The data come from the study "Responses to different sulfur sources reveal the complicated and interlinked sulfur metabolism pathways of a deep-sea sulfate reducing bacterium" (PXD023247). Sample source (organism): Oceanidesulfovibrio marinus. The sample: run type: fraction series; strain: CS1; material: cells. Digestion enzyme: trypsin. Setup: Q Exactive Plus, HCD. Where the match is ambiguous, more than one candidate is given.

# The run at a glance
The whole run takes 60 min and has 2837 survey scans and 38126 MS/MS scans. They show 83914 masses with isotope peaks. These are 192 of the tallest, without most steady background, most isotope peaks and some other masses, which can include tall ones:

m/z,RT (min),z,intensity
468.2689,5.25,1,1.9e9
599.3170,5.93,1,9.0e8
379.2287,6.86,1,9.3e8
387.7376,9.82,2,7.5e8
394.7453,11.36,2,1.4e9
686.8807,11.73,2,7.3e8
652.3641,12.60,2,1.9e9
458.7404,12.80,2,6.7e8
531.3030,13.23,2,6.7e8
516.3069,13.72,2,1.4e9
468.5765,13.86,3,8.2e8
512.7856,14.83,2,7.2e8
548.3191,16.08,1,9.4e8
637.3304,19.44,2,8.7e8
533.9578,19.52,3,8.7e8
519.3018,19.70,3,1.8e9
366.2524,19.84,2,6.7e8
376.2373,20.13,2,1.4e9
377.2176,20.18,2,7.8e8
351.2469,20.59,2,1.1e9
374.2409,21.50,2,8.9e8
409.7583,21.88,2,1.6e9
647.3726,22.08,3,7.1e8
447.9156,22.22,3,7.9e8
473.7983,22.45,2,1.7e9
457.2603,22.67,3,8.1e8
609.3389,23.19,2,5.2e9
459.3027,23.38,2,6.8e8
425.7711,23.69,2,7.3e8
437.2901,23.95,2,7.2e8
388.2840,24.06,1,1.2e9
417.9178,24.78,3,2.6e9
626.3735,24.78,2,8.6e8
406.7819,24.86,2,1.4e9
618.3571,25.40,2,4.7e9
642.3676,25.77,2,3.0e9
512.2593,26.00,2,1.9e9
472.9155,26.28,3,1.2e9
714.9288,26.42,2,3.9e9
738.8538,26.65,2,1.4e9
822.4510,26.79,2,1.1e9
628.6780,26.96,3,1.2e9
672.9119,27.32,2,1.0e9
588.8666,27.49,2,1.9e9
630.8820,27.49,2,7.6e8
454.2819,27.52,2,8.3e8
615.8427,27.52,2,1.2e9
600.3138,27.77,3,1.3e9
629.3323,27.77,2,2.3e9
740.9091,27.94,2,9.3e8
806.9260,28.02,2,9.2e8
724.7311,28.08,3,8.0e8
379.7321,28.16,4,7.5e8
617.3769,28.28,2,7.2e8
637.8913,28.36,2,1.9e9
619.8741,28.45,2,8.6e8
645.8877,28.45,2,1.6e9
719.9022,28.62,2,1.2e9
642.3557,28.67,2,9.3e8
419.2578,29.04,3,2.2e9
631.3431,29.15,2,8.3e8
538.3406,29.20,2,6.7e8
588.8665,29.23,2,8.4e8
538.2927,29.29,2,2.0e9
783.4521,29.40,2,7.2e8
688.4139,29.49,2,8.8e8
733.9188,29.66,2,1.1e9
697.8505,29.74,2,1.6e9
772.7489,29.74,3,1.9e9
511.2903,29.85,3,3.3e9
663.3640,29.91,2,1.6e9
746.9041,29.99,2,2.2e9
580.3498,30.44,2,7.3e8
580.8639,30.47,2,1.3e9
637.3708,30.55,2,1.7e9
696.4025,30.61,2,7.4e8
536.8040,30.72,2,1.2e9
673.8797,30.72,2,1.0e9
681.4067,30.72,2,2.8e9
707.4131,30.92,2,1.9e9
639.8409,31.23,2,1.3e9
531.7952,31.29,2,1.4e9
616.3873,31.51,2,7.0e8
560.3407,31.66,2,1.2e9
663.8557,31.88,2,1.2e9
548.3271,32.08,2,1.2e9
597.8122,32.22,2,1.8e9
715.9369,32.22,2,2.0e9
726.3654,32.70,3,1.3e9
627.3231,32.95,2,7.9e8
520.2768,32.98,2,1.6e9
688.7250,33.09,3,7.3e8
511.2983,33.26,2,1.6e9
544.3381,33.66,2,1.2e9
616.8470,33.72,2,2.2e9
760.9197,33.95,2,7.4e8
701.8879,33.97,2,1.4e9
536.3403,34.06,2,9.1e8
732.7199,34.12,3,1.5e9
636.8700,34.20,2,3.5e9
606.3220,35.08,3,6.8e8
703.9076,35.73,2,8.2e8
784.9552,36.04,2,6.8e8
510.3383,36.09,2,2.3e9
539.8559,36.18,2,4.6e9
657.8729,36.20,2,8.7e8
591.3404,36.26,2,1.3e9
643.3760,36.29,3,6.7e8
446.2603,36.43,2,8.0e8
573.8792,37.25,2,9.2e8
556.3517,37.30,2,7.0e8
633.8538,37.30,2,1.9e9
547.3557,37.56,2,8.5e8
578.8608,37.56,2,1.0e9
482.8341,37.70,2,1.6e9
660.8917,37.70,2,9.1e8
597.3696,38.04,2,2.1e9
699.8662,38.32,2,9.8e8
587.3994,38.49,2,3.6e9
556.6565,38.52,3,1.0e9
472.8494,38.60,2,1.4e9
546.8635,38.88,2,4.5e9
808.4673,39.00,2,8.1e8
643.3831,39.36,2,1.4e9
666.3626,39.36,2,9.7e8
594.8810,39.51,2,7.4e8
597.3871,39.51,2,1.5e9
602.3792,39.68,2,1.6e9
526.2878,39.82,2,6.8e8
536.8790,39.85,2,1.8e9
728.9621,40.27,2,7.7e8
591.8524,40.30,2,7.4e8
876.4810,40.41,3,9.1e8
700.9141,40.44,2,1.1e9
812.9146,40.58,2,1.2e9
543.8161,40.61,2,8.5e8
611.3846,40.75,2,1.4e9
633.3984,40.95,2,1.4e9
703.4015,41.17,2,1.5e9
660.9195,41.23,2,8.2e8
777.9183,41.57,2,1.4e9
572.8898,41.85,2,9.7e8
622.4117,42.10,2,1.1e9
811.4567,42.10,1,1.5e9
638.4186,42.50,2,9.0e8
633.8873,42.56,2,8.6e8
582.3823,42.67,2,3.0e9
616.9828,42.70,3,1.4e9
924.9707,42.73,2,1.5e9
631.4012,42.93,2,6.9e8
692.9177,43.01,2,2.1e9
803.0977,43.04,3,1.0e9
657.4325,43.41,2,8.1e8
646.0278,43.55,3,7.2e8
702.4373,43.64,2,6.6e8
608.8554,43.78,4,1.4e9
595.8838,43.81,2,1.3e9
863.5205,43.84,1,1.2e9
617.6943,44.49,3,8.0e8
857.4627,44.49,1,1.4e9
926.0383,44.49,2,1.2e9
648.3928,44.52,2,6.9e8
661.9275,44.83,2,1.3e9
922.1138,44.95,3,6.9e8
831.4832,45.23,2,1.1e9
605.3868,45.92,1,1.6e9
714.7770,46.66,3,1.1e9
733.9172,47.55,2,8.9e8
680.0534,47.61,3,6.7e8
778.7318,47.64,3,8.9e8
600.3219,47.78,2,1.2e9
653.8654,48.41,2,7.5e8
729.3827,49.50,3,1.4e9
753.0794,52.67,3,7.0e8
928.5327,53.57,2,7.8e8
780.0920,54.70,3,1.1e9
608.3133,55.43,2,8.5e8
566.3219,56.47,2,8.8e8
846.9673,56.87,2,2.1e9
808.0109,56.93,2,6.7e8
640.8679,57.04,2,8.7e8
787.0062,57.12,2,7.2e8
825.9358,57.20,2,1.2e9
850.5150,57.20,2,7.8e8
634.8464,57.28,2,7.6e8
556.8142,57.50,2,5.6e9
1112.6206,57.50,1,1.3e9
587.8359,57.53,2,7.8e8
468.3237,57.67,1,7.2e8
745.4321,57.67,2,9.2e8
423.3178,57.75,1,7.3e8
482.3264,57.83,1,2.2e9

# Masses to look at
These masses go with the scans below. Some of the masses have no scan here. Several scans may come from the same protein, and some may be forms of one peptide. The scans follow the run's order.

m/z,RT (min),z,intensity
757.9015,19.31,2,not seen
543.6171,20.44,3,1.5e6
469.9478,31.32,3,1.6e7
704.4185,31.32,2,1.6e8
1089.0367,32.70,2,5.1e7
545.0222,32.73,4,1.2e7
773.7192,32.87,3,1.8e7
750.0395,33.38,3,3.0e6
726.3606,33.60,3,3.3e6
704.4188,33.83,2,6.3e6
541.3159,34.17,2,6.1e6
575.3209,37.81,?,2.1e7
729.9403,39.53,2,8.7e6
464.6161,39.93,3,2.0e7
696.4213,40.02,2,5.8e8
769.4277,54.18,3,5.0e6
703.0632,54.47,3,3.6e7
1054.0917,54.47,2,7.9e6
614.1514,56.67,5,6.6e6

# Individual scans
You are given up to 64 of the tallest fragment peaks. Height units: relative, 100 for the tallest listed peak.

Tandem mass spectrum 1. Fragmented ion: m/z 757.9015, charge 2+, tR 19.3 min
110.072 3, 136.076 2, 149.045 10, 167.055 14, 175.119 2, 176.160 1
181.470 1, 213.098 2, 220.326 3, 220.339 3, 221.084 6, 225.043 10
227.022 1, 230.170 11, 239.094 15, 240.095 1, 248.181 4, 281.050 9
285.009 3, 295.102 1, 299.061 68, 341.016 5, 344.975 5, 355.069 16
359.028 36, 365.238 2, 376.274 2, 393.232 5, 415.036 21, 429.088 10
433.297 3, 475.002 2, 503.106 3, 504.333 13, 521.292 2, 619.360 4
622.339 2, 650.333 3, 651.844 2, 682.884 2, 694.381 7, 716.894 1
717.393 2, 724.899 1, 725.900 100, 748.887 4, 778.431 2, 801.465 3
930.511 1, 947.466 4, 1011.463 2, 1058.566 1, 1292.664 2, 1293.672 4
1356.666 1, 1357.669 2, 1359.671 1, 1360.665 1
Assigned peaks: y1+ +K[+229.1629] = 376.27 | y2+ +G = 433.30 | y3+ +A = 504.33 | y4+ +D = 619.36 | b1+ +[+229.1629]-Y = 393.23 | b2+ +Q = 521.29 | b3+ +E = 650.33 | b6+ +M[+15.9949]VD = 1011.46 | y6-CH4SO+ = 801.47 | y7-CH4SO+ = 930.51 | y8-CH4SO+ = 1058.57 | b6-CH4SO+ = 947.47 | a1+ = 365.24 | a3+ = 622.34 | precursor-CH4SO++ = 725.90 | precursor-H2O++ = 748.89 | immonium Y = 136.08 | cleaved tag = 230.17
Assignment: [+229.1629]-YQEM[+15.9949]VDAGK[+229.1629]
Match confidence: fairly confident, 90%
From: 2Fe-2S iron-sulfur cluster binding domain-containing protein (E8L03_11880, A0ABX6NH41)

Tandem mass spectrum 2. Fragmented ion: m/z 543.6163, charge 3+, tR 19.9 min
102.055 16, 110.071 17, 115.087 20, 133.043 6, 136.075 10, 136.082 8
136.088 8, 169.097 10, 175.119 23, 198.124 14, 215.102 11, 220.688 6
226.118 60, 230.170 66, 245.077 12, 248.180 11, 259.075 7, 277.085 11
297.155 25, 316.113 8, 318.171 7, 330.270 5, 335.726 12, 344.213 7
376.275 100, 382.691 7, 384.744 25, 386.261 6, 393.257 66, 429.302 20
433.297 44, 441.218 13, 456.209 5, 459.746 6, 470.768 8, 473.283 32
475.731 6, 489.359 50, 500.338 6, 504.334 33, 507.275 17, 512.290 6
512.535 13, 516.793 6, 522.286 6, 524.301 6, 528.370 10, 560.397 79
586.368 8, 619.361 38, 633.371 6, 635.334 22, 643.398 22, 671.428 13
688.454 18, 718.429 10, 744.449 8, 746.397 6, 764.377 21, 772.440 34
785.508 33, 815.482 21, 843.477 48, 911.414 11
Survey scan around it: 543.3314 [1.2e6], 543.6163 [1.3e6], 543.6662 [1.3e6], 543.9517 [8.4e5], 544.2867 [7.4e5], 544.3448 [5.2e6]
Compared with scan 1, the neutral mass is about 114.04 Da heavier. Shared peaks include scan 1's y1+, y2+, y3+ and y4+. Moved by the same mass: that scan's b1+ to 507.28 (b2+ here), b2+ to 635.33 (b3+ here), b3+ to 764.38 (b4+ here).
Assigned peaks: y1+ +K[+229.1629] = 376.28 | y2+ +G = 433.30 | y3+ +A = 504.33 | y4+ +D = 619.36 | y5+ +V = 718.43 | b1+ +[+229.1629]-N = 344.21 | b2+ +Y = 507.28 | b3+ +Q = 635.33 | b4+ +E = 764.38 | b5+ +M[+15.9949] = 911.41 | precursor-CH4SO+++ = 522.29 | immonium E = 102.06 | immonium Y = 136.08 | cleaved tag = 230.17
Assignment: [+229.1629]-NYQEM[+15.9949]VDAGK[+229.1629]
Match confidence: confident, 99%
From: 2Fe-2S iron-sulfur cluster binding domain-containing protein (E8L03_11880, A0ABX6NH41)

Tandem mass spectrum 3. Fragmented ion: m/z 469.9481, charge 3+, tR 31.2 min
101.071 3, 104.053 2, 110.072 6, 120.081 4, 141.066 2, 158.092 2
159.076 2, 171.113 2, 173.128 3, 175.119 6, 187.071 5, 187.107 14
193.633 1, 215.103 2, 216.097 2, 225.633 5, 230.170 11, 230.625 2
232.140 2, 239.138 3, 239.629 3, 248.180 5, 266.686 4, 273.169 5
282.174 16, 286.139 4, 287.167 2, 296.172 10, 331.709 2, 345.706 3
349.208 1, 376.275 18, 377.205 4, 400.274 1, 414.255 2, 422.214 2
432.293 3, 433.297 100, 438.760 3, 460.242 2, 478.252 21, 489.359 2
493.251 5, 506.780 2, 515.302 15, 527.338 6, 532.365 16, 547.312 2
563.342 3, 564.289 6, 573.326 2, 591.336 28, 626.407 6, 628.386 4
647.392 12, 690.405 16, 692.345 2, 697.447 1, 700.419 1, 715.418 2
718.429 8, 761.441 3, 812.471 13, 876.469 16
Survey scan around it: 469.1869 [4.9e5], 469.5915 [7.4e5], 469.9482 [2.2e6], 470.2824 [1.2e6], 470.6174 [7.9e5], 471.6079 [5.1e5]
Assigned peaks: y1+ +K[+229.1629] = 376.28 | y2+ +G = 433.30 | y3+ +V = 532.37 | y3++ = 266.69 | y4+ +D = 647.39 | y5+ +A = 718.43 | y6+++ +V = 273.17 | b1+ +[+229.1629]-M[+15.9949] = 377.21 | b2+ +T = 478.25 | b3+ +L = 591.34 | b4+ +V = 690.41 | b5+ +A = 761.44 | b6+ +D = 876.47 | y5-H2O+ = 700.42 | b2-CH4SO+ = 414.26 | b2-H2O+ = 460.24 | b3-CH4SO+ = 527.34 | b3-H2O+ = 573.33 | b4-CH4SO+ = 626.41 | b5-CH4SO+ = 697.45 | b6-CH4SO+ = 812.47 | a1+ = 349.21 | a3+ = 563.34 | AD-CO internal = 159.08 | VA internal = 171.11 | AD internal = 187.07 | DV-CO internal = 187.11 | DV internal = 215.10 | VAD internal = 286.14 | immonium M = 104.05 | cleaved tag = 230.17
Assignment: [+229.1629]-M[+15.9949]TLVADVGK[+229.1629]
Match confidence: confident, 99%
From: 2Fe-2S iron-sulfur cluster binding domain-containing protein (E8L03_11880, A0ABX6NH41)

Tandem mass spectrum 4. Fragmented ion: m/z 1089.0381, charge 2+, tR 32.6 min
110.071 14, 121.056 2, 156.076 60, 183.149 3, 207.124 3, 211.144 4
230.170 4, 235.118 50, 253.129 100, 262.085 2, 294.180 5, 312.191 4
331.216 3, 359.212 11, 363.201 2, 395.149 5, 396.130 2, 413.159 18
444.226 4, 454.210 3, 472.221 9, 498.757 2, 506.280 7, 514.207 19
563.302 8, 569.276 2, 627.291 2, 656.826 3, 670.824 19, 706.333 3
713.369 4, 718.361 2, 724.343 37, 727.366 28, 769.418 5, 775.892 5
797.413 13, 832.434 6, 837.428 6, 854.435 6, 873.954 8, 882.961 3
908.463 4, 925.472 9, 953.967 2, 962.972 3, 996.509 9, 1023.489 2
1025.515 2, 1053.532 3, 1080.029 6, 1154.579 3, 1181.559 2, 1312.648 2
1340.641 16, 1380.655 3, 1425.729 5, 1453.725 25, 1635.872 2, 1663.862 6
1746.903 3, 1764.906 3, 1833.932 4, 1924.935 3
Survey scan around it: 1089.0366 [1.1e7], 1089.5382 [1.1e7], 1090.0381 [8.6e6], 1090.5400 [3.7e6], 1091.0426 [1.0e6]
Assigned peaks: y1+ +H = 156.08 | y2+ +P = 253.13 | y3+ +C[+57.0215] = 413.16 | y4+ +T = 514.21 | y5+ +L = 627.29 | y6+ +P = 724.34 | y7+ +L = 837.43 | y9+ +GE = 1023.49 | y11+ +GT = 1181.56 | y14+ +GAA = 1380.66 | b1+ +[+229.1629]-E = 359.21 | b2+ +F = 506.28 | b3+ +G = 563.30 | b5+ +PH = 797.41 | b6+ +G = 854.44 | b7+ +A = 925.47 | b8+ +A = 996.51 | b9+ +G = 1053.53 | b10+ +T = 1154.58 | b12+ +GE = 1340.64 | b12++ = 670.82 | b13+ +L = 1453.73 | b13++ = 727.37 | b14++ +P = 775.89 | b15+ +L = 1663.86 | b15++ = 832.43 | b16+ +T = 1764.91 | b16++ = 882.96 | b17+ +C[+57.0215] = 1924.94 | b17++ = 962.97 | y2-H2O+ = 235.12 | y3-H2O+ = 395.15 | y6-H2O+ = 706.33 | b13-H2O++ = 718.36 | b16-H2O+ = 1746.90 | b16-H2O++ = 873.95 | b17-H2O++ = 953.97 | a1+ = 331.22 | a5+ = 769.42 | a12+ = 1312.65 | a13+ = 1425.73 | a15+ = 1635.87 | precursor-H2O++ = 1080.03 | LP-CO internal = 183.15 | LP internal = 211.14 | TC[+57.0215] internal = 262.09 | PLT-H2O internal = 294.18 | PLT internal = 312.19 | PLTC[+57.0215] internal = 472.22 | PLTC[+57.0215]P internal = 569.28 | immonium H = 110.07 | cleaved tag = 230.17
Assignment: [+229.1629]-EFGPHGAAGTGELPLTC[+57.0215]PH
Match confidence: confident, 99%
From: 2Fe-2S iron-sulfur cluster binding domain-containing protein (E8L03_11880, A0ABX6NH41)

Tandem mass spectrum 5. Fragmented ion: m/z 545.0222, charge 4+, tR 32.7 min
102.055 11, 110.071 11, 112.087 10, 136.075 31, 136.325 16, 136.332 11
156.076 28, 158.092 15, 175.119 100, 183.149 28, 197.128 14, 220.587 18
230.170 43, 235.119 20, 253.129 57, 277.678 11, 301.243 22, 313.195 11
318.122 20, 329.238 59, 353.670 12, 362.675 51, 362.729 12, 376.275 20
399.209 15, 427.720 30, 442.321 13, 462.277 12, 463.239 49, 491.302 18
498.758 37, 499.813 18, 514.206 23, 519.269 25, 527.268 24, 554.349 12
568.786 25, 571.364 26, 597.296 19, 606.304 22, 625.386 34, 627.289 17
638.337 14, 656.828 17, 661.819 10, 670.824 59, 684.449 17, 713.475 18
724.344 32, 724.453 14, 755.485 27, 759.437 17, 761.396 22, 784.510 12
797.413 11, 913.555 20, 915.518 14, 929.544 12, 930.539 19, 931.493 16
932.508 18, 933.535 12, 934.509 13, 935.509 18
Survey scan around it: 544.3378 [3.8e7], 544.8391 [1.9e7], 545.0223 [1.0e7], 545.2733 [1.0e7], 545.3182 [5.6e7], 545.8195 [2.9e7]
The same neutral mass as scan 4, in a different charge state and at about the same time. Shared peaks include that scan's b5+, b12++, y1+, y2+, y4+, y5+ and y6+.
Assigned peaks: y1+ +H = 156.08 | y2+ +P = 253.13 | y4+ +TC[+57.0215] = 514.21 | y5+ +L = 627.29 | y6+ +P = 724.34 | y6++ = 362.68 | b5+ = 797.41 | b5++ = 399.21 | b6++ +G = 427.72 | b7++ +A = 463.24 | b8++ +A = 498.76 | b9++ +G = 527.27 | b11++ +TG = 606.30 | b12++ +E = 670.82 | y2-H2O+ = 235.12 | y6-H2O++ = 353.67 | b10-H2O++ = 568.79 | b11-H2O++ = 597.30 | b12-H2O++ = 661.82 | immonium E = 102.06 | immonium H = 110.07 | cleaved tag = 230.17
Assignment: [+229.1629]-EFGPHGAAGTGELPLTC[+57.0215]PH
Match confidence: confident, 99%
From: 2Fe-2S iron-sulfur cluster binding domain-containing protein (E8L03_11880, A0ABX6NH41)

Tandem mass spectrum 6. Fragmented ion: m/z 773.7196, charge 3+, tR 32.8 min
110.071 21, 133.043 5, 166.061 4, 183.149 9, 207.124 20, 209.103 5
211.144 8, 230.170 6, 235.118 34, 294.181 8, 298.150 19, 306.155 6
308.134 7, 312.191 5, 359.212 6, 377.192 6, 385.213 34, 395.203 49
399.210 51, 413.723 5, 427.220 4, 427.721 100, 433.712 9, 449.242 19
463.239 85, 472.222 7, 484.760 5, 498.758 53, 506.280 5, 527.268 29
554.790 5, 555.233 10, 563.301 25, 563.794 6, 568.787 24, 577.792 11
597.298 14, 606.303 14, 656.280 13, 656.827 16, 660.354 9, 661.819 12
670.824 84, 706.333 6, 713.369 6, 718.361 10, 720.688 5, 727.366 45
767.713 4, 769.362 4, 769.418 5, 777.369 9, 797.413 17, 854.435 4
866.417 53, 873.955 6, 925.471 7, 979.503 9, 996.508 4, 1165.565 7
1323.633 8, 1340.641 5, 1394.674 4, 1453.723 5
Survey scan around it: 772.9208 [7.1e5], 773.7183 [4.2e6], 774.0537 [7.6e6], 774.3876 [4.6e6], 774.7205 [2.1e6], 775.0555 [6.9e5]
Relative to scan 4, the neutral mass is about 142.08 Da heavier. Recurring here: that scan's b5+, b6+, b7+, b8+, b12+, b12++, b13+ and b13++. Shifted by that mass: that scan's y1+ to 298.15 (y3+ here), y2+ to 395.20 (y4+ here), y3+ to 555.23 (y5+ here), y4+ to 656.28 (y6+ here), y5+ to 769.36 (y7+ here).
Assigned peaks: y3+ +HAA = 298.15 | y4+ +P = 395.20 | y5+ +C[+57.0215] = 555.23 | y6+ +T = 656.28 | y7+ +L = 769.36 | y8+ +P = 866.42 | y8++ = 433.71 | y9+ +L = 979.50 | y11+ +GE = 1165.57 | y13+ +GT = 1323.63 | y14+ +A = 1394.67 | b1+ +[+229.1629]-E = 359.21 | b2+ +F = 506.28 | b3+ +G = 563.30 | b4+ +P = 660.35 | b5+ +H = 797.41 | b5++ = 399.21 | b6+ +G = 854.44 | b6++ = 427.72 | b7+ +A = 925.47 | b7++ = 463.24 | b8+ +A = 996.51 | b8++ = 498.76 | b9++ +G = 527.27 | b10++ +T = 577.79 | b11++ +G = 606.30 | b12+ +E = 1340.64 | b12++ = 670.82 | b13+ +L = 1453.72 | b13++ = 727.37 | y4-H2O+ = 377.19 | b10-H2O++ = 568.79 | b11-H2O++ = 597.30 | b12-H2O++ = 661.82 | b13-H2O++ = 718.36 | b16-H2O++ = 873.96 | a5+ = 769.42 | precursor-H2O+++ = 767.71 | LP-CO internal = 183.15 | PH-CO internal = 207.12 | HA internal = 209.10 | LP internal = 211.14 | PH internal = 235.12 | PLT-H2O internal = 294.18 | PHA internal = 306.16 | PLT internal = 312.19 | PLTC[+57.0215] internal = 472.22 | PLTC[+57.0215]PH internal = 706.33 | immonium H = 110.07 | immonium C(cam) = 133.04 | cleaved tag = 230.17
Assignment: [+229.1629]-EFGPHGAAGTGELPLTC[+57.0215]PHAA
Match confidence: confident, 99%
From: 2Fe-2S iron-sulfur cluster binding domain-containing protein (E8L03_11880, A0ABX6NH41)

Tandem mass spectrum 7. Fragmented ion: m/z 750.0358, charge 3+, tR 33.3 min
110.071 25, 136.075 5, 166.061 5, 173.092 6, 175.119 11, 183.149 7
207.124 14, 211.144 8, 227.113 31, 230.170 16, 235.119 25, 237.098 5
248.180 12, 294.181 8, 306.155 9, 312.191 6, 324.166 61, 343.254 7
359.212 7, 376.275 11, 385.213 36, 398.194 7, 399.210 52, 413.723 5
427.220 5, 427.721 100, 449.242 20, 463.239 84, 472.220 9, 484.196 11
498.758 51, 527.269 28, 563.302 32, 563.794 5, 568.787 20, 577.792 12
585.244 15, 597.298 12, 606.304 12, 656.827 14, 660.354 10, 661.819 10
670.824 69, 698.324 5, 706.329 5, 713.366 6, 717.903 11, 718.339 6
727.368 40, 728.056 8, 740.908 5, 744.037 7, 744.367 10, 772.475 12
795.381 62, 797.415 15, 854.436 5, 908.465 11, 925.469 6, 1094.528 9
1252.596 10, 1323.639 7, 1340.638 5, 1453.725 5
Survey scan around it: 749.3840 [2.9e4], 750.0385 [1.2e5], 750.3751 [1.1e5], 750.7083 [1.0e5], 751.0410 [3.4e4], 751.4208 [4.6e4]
Against scan 4, the neutral mass is about 71.02 Da heavier. Shared peaks include scan 4's b3+, b5+, b6+, b7+, b12+, b12++, b13+ and b13++. Shifted by that mass: scan 4's y4+ to 585.24 (y5+ here), y5+ to 698.32 (y6+ here), y6+ to 795.38 (y7+ here), y7+ to 908.47 (y8+ here), y9+ to 1094.53 (y10+ here).
Assigned peaks: y2+ +HA = 227.11 | y3+ +P = 324.17 | y4+ +C[+57.0215] = 484.20 | y5+ +T = 585.24 | y6+ +L = 698.32 | y7+ +P = 795.38 | y7++ = 398.19 | y8+ +L = 908.47 | y10+ +GE = 1094.53 | y12+ +GT = 1252.60 | y13+ +A = 1323.64 | b1+ +[+229.1629]-E = 359.21 | b3+ +FG = 563.30 | b4+ +P = 660.35 | b5+ +H = 797.42 | b5++ = 399.21 | b6+ +G = 854.44 | b6++ = 427.72 | b7+ +A = 925.47 | b7++ = 463.24 | b8++ +A = 498.76 | b9++ +G = 527.27 | b10++ +T = 577.79 | b11++ +G = 606.30 | b12+ +E = 1340.64 | b12++ = 670.82 | b13+ +L = 1453.73 | b13++ = 727.37 | y3-H2O+ = 306.16 | b10-H2O++ = 568.79 | b11-H2O++ = 597.30 | b12-H2O++ = 661.82 | precursor-H2O+++ = 744.04 | precursor-NH3+++ = 744.37 | LP-CO internal = 183.15 | PH-CO internal = 207.12 | LP internal = 211.14 | PH internal = 235.12 | PLT-H2O internal = 294.18 | PLT internal = 312.19 | PLTC[+57.0215] internal = 472.22 | PLTC[+57.0215]PH internal = 706.33 | immonium H = 110.07 | cleaved tag = 230.17
Assignment: [+229.1629]-EFGPHGAAGTGELPLTC[+57.0215]PHA
Match confidence: fairly confident, 90%
From: 2Fe-2S iron-sulfur cluster binding domain-containing protein (E8L03_11880, A0ABX6NH41)

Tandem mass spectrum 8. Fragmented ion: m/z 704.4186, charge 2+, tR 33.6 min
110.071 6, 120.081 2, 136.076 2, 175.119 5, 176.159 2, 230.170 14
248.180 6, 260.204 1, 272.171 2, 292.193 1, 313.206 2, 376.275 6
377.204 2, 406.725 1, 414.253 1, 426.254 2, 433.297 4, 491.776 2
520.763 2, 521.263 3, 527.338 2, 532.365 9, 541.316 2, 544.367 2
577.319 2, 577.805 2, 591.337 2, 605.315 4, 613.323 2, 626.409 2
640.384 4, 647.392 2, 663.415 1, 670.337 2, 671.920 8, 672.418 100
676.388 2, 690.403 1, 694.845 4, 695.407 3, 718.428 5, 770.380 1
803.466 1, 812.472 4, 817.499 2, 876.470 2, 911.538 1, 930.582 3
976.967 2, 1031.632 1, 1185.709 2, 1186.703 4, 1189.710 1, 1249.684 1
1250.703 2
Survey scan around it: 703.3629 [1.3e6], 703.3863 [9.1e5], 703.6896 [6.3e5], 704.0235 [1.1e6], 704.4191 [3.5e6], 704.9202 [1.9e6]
The same neutral mass as scan 3, in a different charge state, but 2 min later. Shared peaks include that scan's b3+, b4+, b6+, y1+, y2+, y3+, y4+ and y5+.
Assigned peaks: y1+ +K[+229.1629] = 376.28 | y2+ +G = 433.30 | y3+ +V = 532.37 | y4+ +D = 647.39 | y5+ +A = 718.43 | y6+ +V = 817.50 | y7+ +L = 930.58 | y8+ +T = 1031.63 | b1+ +[+229.1629]-M[+15.9949] = 377.20 | b3+ +TL = 591.34 | b4+ +V = 690.40 | b6+ +AD = 876.47 | b2-CH4SO+ = 414.25 | b3-CH4SO+ = 527.34 | b4-CH4SO+ = 626.41 | b6-CH4SO+ = 812.47 | b7-CH4SO+ = 911.54 | precursor-CH4SO++ = 672.42 | precursor-H2O++ = 695.41 | cleaved tag = 230.17
Assignment: [+229.1629]-M[+15.9949]TLVADVGK[+229.1629]
Match confidence: confident, 99%
From: 2Fe-2S iron-sulfur cluster binding domain-containing protein (E8L03_11880, A0ABX6NH41)

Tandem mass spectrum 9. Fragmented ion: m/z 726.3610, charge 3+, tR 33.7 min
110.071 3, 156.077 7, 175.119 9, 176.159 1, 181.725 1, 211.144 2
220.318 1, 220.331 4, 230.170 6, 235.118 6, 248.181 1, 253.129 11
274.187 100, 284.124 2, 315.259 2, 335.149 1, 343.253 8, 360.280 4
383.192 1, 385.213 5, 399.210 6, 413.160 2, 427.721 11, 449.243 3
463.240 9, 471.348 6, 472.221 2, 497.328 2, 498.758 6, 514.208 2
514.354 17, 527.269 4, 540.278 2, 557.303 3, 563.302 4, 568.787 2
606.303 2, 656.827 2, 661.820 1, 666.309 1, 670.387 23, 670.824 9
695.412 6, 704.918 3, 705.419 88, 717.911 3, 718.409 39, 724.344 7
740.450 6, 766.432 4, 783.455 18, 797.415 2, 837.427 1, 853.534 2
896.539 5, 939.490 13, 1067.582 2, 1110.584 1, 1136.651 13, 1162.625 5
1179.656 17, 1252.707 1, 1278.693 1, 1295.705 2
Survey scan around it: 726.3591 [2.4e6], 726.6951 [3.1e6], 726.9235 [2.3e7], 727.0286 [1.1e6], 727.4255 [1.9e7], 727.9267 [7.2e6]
The same neutral mass as scan 4, in a different charge state. The peaks in common include that scan's b5+, b12++, y1+, y2+, y3+, y4+, y6+ and y7+.
Assigned peaks: y1+ +H = 156.08 | y2+ +P = 253.13 | y3+ +C[+57.0215] = 413.16 | y4+ +T = 514.21 | y6+ +PL = 724.34 | y7+ +L = 837.43 | b3+ +[+229.1629]-EFG = 563.30 | b5+ +PH = 797.42 | b5++ = 399.21 | b6++ +G = 427.72 | b7++ +A = 463.24 | b8++ +A = 498.76 | b9++ +G = 527.27 | b11++ +TG = 606.30 | b12++ +E = 670.82 | y2-H2O+ = 235.12 | b10-H2O++ = 568.79 | b12-H2O++ = 661.82 | immonium H = 110.07 | cleaved tag = 230.17
Assignment: [+229.1629]-EFGPHGAAGTGELPLTC[+57.0215]PH
Match confidence: confident, 99%
From: 2Fe-2S iron-sulfur cluster binding domain-containing protein (E8L03_11880, A0ABX6NH41)

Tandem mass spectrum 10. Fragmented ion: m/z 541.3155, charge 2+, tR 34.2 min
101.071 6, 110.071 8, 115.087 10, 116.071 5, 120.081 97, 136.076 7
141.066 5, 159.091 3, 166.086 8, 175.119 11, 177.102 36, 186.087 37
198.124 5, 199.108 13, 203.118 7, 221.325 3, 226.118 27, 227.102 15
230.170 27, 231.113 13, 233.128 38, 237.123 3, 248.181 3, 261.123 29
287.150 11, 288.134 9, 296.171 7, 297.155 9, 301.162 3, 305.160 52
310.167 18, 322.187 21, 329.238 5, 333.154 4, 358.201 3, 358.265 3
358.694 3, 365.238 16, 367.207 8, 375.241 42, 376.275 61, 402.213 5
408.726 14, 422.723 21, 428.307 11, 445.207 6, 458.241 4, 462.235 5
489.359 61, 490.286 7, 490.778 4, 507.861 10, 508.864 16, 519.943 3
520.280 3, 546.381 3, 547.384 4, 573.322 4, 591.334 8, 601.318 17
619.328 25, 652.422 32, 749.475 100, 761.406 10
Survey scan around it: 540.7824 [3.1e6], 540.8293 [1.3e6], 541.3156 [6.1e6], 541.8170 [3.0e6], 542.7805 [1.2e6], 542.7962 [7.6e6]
Assigned peaks: y1+ +K[+229.1629] = 376.28 | y2+ +I = 489.36 | y3+ +Y = 652.42 | y4+ +P = 749.48 | y4++ = 375.24 | b3+ +GAG = 186.09 | b4+ +F = 333.15 | y1-H2O+ = 358.27 | a2+ = 101.07 | a4+ = 305.16 | PY-CO internal = 233.13 | PY internal = 261.12 | immonium F = 120.08 | immonium Y = 136.08 | cleaved tag = 230.17
Assignment: GAGFPYIK[+229.1629]
Match confidence: confident, 98%
From: 2Fe-2S iron-sulfur cluster binding domain-containing protein (E8L03_11880, A0ABX6NH41)

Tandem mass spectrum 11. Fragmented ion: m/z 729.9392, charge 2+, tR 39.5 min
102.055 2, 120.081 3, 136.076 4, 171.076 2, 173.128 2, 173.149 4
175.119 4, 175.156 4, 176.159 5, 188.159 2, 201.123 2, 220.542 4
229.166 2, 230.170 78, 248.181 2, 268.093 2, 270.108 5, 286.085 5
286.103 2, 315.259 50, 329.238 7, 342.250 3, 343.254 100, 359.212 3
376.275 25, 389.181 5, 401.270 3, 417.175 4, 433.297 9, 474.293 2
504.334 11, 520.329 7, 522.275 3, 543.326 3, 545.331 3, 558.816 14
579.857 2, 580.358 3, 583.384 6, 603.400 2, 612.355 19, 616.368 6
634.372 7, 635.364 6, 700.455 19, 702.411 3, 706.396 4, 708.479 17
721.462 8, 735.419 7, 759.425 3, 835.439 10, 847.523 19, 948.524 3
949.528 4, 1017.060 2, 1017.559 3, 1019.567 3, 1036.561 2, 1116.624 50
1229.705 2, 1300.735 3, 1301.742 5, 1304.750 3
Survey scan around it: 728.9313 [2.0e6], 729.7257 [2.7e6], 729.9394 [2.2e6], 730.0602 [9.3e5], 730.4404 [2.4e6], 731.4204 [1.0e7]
Assigned peaks: y1+ +K[+229.1629] = 376.28 | y2+ +Q = 504.33 | y3+ +V = 603.40 | y4+ +P = 700.46 | y5+ +F = 847.52 | y7+ +GD = 1019.57 | y8+ +P = 1116.62 | y8++ = 558.82 | b1+ +[+229.1629]-I = 343.25 | b4+ +PGD = 612.36 | b5+ +F = 759.43 | a1+ = 315.26 | PGD internal = 270.11 | PGDF internal = 417.18 | immonium F = 120.08 | cleaved tag = 230.17
Assignment: [+229.1629]-IPGDFPVQK[+229.1629]
Match confidence: confident, 99%
From: M23 family metallopeptidase (DQK91_11900, A0A6P1ZF90)

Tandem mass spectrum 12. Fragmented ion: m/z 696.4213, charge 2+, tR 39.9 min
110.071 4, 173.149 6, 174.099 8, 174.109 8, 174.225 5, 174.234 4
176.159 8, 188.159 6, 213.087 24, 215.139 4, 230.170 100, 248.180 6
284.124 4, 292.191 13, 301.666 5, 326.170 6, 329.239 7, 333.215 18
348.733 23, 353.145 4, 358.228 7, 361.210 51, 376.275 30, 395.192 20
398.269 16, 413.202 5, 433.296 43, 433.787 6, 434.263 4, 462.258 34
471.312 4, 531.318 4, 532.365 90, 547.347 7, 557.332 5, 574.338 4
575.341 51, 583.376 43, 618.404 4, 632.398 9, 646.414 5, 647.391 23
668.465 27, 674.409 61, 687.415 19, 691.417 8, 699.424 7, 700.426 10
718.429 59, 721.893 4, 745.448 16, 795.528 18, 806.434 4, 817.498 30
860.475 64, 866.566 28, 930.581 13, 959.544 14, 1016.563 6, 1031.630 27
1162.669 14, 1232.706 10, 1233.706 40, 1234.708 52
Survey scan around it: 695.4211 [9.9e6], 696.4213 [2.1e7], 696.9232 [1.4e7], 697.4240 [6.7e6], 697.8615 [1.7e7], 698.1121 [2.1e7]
Against scan 3, the neutral mass is about 15.99 Da lighter. Recurring here: scan 3's y1+, y2+, y3+, y4+ and y5+. Shifted by that mass: scan 3's b1+ to 361.21, b2+ to 462.26, b3+ to 575.34, b4+ to 674.41, b5+ to 745.45.
Assigned peaks: y1+ +K[+229.1629] = 376.28 | y2+ +G = 433.30 | y3+ +V = 532.37 | y4+ +D = 647.39 | y5+ +A = 718.43 | y6+ +V = 817.50 | y7+ +L = 930.58 | y8+ +T = 1031.63 | b1+ +[+229.1629]-M = 361.21 | b2+ +T = 462.26 | b3+ +L = 575.34 | b4+ +V = 674.41 | b5+ +A = 745.45 | b6+ +D = 860.48 | b7+ +V = 959.54 | b8+ +G = 1016.56 | b3-H2O+ = 557.33 | a1+ = 333.22 | a2+ = 434.26 | a3+ = 547.35 | a4+ = 646.41 | precursor-H2O++ = 687.42 | TL internal = 215.14 | cleaved tag = 230.17
Assignment: [+229.1629]-MTLVADVGK[+229.1629]
Match confidence: confident, 99%
From: 2Fe-2S iron-sulfur cluster binding domain-containing protein (E8L03_11880, A0ABX6NH41)

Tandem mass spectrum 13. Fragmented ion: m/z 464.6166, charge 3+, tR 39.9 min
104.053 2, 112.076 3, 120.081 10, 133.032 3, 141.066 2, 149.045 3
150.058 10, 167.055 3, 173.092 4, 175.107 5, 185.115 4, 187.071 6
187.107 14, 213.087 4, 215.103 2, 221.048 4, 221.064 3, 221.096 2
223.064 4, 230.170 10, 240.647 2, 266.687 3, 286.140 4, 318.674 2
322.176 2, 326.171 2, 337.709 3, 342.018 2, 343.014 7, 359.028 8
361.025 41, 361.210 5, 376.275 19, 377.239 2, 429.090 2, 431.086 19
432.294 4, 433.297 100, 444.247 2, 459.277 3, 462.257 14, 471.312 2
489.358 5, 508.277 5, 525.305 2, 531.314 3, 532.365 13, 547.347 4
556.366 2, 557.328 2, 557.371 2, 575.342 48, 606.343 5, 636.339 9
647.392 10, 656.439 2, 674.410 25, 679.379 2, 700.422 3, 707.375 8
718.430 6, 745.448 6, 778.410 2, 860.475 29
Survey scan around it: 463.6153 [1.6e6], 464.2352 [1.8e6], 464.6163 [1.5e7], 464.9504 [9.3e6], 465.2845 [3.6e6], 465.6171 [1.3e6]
Same neutral mass as scan 12, in a different charge state and at about the same time. Recurring here: scan 12's b4+, b5+, b6+, y1+, y2+, y3+, y4+ and y5+.
Assigned peaks: y1+ +K[+229.1629] = 376.28 | y2+ +G = 433.30 | y3+ +V = 532.37 | y3++ = 266.69 | y4+ +D = 647.39 | y5+ +A = 718.43 | b1+ +[+229.1629]-M = 361.21 | b2+ +T = 462.26 | b3+ +L = 575.34 | b4+ +V = 674.41 | b5+ +A = 745.45 | b6+ +D = 860.48 | y5-H2O+ = 700.42 | b2-H2O+ = 444.25 | b3-H2O+ = 557.33 | a3+ = 547.35 | AD internal = 187.07 | DV-CO internal = 187.11 | DV internal = 215.10 | VAD internal = 286.14 | immonium M = 104.05 | cleaved tag = 230.17
Assignment: [+229.1629]-MTLVADVGK[+229.1629]
Match confidence: confident, 99%
From: 2Fe-2S iron-sulfur cluster binding domain-containing protein (E8L03_11880, A0ABX6NH41)

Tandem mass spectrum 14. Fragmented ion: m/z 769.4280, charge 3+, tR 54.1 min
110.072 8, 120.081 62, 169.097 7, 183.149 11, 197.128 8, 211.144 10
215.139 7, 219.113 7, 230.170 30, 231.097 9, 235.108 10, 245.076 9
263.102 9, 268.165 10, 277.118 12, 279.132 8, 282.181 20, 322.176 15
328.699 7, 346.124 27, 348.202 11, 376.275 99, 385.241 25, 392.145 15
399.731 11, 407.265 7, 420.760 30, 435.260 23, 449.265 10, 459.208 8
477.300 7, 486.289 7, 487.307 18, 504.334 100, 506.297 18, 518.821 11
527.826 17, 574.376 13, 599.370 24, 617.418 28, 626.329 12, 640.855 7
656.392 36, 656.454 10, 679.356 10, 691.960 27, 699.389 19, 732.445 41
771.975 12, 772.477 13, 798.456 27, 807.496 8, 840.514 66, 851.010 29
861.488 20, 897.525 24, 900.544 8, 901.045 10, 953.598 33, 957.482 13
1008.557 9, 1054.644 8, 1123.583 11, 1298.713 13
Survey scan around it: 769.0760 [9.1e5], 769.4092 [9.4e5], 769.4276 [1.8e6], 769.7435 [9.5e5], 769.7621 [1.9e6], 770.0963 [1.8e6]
Assigned peaks: y1+ +K[+229.1629] = 376.28 | y2+ +Q = 504.33 | y3+ +I = 617.42 | y4+ +D = 732.45 | y5+ +E = 861.49 | y6+ +F = 1008.56 | y7+ +D = 1123.58 | b3+ +[+229.1629]-AQG = 486.29 | b4+ +I = 599.37 | b5+ +G = 656.39 | b7+ +LA = 840.51 | b8+ +L = 953.60 | b9+ +T = 1054.64 | b11+ +ED = 1298.71 | y2-NH3+ = 487.31 | LT-H2O internal = 197.13 | LT internal = 215.14 | TE internal = 231.10 | DF-CO internal = 235.11 | ED internal = 245.08 | DF internal = 263.10 | FE internal = 277.12 | TED internal = 346.12 | EDF internal = 392.15 | LTED internal = 459.21 | immonium F = 120.08 | cleaved tag = 230.17
Assignment: [+229.1629]-AQGIGLALTEDFEDIQK[+229.1629]
Match confidence: confident, 99%
From: 2Fe-2S iron-sulfur cluster binding domain-containing protein (E8L03_11880, A0ABX6NH41)

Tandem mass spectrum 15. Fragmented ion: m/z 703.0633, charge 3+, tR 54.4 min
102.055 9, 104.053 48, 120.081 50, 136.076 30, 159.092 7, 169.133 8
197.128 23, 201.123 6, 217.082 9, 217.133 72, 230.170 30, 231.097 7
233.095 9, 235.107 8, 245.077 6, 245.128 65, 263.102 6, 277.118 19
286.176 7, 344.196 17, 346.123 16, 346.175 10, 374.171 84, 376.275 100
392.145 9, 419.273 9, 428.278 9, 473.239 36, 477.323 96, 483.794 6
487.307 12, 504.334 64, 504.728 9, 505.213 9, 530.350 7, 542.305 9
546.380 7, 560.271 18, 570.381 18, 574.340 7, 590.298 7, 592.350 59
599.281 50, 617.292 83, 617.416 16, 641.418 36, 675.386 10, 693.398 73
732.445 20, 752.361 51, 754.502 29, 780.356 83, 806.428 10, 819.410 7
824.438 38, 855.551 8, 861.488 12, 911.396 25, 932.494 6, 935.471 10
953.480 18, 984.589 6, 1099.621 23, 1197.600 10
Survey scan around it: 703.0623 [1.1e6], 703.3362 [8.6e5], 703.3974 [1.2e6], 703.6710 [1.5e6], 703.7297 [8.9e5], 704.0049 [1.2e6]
Relative to scan 14, this peptide measures about 199.09 Da lighter. Recurring here: scan 14's y1+, y2+, y3+, y4+ and y5+. Shifted by that mass: scan 14's b7+ to 641.42 (b5+ here), b8+ to 754.50 (b6+ here), b9+ to 855.55 (b7+ here), b11+ to 1099.62 (b9+ here).
Assigned peaks: y1+ +K[+229.1629] = 376.28 | y2+ +Q = 504.33 | y3+ +I = 617.42 | y4+ +D = 732.45 | y5+ +E = 861.49 | b4+ = 570.38 | b5+ +A = 641.42 | b6+ +L = 754.50 | b7+ +T = 855.55 | b8+ +E = 984.59 | b9+ +D = 1099.62 | y2-NH3+ = 487.31 | ALT internal = 286.18 | TED internal = 346.12 | EDF internal = 392.15 | immonium E = 102.06 | immonium F = 120.08 | cleaved tag = 230.17
Assignment: [+229.1629]-GIGLALTEDFEDIQK[+229.1629]
Match confidence: confident, 99%
From: 2Fe-2S iron-sulfur cluster binding domain-containing protein (E8L03_11880, A0ABX6NH41)

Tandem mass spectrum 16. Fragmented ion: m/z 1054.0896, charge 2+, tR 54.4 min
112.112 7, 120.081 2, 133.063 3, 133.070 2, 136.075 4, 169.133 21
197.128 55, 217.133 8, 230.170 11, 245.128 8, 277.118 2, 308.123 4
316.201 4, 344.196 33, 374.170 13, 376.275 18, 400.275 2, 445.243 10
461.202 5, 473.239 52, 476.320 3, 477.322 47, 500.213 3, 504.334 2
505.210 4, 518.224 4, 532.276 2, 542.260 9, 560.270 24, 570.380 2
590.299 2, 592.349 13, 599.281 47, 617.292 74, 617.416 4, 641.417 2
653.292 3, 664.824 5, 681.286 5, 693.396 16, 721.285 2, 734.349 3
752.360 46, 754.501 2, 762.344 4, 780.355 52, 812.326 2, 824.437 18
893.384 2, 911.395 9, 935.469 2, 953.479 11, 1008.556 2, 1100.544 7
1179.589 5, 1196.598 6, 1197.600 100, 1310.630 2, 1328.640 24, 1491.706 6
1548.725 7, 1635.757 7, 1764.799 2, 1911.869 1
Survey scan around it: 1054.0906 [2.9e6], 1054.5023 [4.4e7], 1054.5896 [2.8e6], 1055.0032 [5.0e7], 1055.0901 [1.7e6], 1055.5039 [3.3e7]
Same neutral mass as scan 15, at another charge and at about the same time. The peaks in common include that scan's b4+, b5+, b6+, y1+, y2+ and y3+.
Assigned peaks: y1+ +K[+229.1629] = 376.28 | y2+ +Q = 504.33 | y3+ +I = 617.42 | y6+ +FED = 1008.56 | b2+ +[+229.1629]-GI = 400.28 | b4+ +GL = 570.38 | b5+ +A = 641.42 | b6+ +L = 754.50 | immonium F = 120.08 | cleaved tag = 230.17
Assignment: [+229.1629]-GIGLALTEDFEDIQK[+229.1629]
Match confidence: leaning, 65%
From: 2Fe-2S iron-sulfur cluster binding domain-containing protein (E8L03_11880, A0ABX6NH41), if the peptide is right

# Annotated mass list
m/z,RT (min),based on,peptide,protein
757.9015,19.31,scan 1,[+229.1629]-YQEM[+15.9949]VDAGK[+229.1629],2Fe-2S iron-sulfur cluster binding domain-containing protein (A0ABX6NH41)
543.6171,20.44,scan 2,[+229.1629]-NYQEM[+15.9949]VDAGK[+229.1629],2Fe-2S iron-sulfur cluster binding domain-containing protein (A0ABX6NH41)
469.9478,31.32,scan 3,[+229.1629]-M[+15.9949]TLVADVGK[+229.1629],2Fe-2S iron-sulfur cluster binding domain-containing protein (A0ABX6NH41)
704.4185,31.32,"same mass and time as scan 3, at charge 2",[+229.1629]-M[+15.9949]TLVADVGK[+229.1629],2Fe-2S iron-sulfur cluster binding domain-containing protein (A0ABX6NH41)
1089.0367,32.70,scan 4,[+229.1629]-EFGPHGAAGTGELPLTC[+57.0215]PH,2Fe-2S iron-sulfur cluster binding domain-containing protein (A0ABX6NH41)
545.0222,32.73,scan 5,[+229.1629]-EFGPHGAAGTGELPLTC[+57.0215]PH,2Fe-2S iron-sulfur cluster binding domain-containing protein (A0ABX6NH41)
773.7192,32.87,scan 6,[+229.1629]-EFGPHGAAGTGELPLTC[+57.0215]PHAA,2Fe-2S iron-sulfur cluster binding domain-containing protein (A0ABX6NH41)
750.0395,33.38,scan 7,[+229.1629]-EFGPHGAAGTGELPLTC[+57.0215]PHA,2Fe-2S iron-sulfur cluster binding domain-containing protein (A0ABX6NH41)
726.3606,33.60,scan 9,[+229.1629]-EFGPHGAAGTGELPLTC[+57.0215]PH,2Fe-2S iron-sulfur cluster binding domain-containing protein (A0ABX6NH41)
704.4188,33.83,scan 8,[+229.1629]-M[+15.9949]TLVADVGK[+229.1629],2Fe-2S iron-sulfur cluster binding domain-containing protein (A0ABX6NH41)
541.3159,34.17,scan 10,GAGFPYIK[+229.1629],2Fe-2S iron-sulfur cluster binding domain-containing protein (A0ABX6NH41)
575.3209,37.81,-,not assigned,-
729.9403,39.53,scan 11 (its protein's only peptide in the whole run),[+229.1629]-IPGDFPVQK[+229.1629],M23 family metallopeptidase (A0A6P1ZF90) (rests on one peptide)
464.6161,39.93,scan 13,[+229.1629]-MTLVADVGK[+229.1629],2Fe-2S iron-sulfur cluster binding domain-containing protein (A0ABX6NH41)
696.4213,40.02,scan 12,[+229.1629]-MTLVADVGK[+229.1629],2Fe-2S iron-sulfur cluster binding domain-containing protein (A0ABX6NH41)
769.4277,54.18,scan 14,[+229.1629]-AQGIGLALTEDFEDIQK[+229.1629],2Fe-2S iron-sulfur cluster binding domain-containing protein (A0ABX6NH41)
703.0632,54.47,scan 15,[+229.1629]-GIGLALTEDFEDIQK[+229.1629],2Fe-2S iron-sulfur cluster binding domain-containing protein (A0ABX6NH41)
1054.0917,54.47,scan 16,[+229.1629]-GIGLALTEDFEDIQK[+229.1629] (uncertain),"2Fe-2S iron-sulfur cluster binding domain-containing protein (A0ABX6NH41), if the peptide is right"
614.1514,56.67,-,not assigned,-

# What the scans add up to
- Scans 1, 2, 3, 4, 5, 6, 7, 8, 9, 10, 12, 13, 14 and 15: 9 peptides of 2Fe-2S iron-sulfur cluster binding domain-containing protein (E8L03_11880, A0ABX6NH41). These scans cover residues 728-737, 789-797, 813-829, 835-842 and 858-878 of its 907 residues. Scan 16 may belong here too.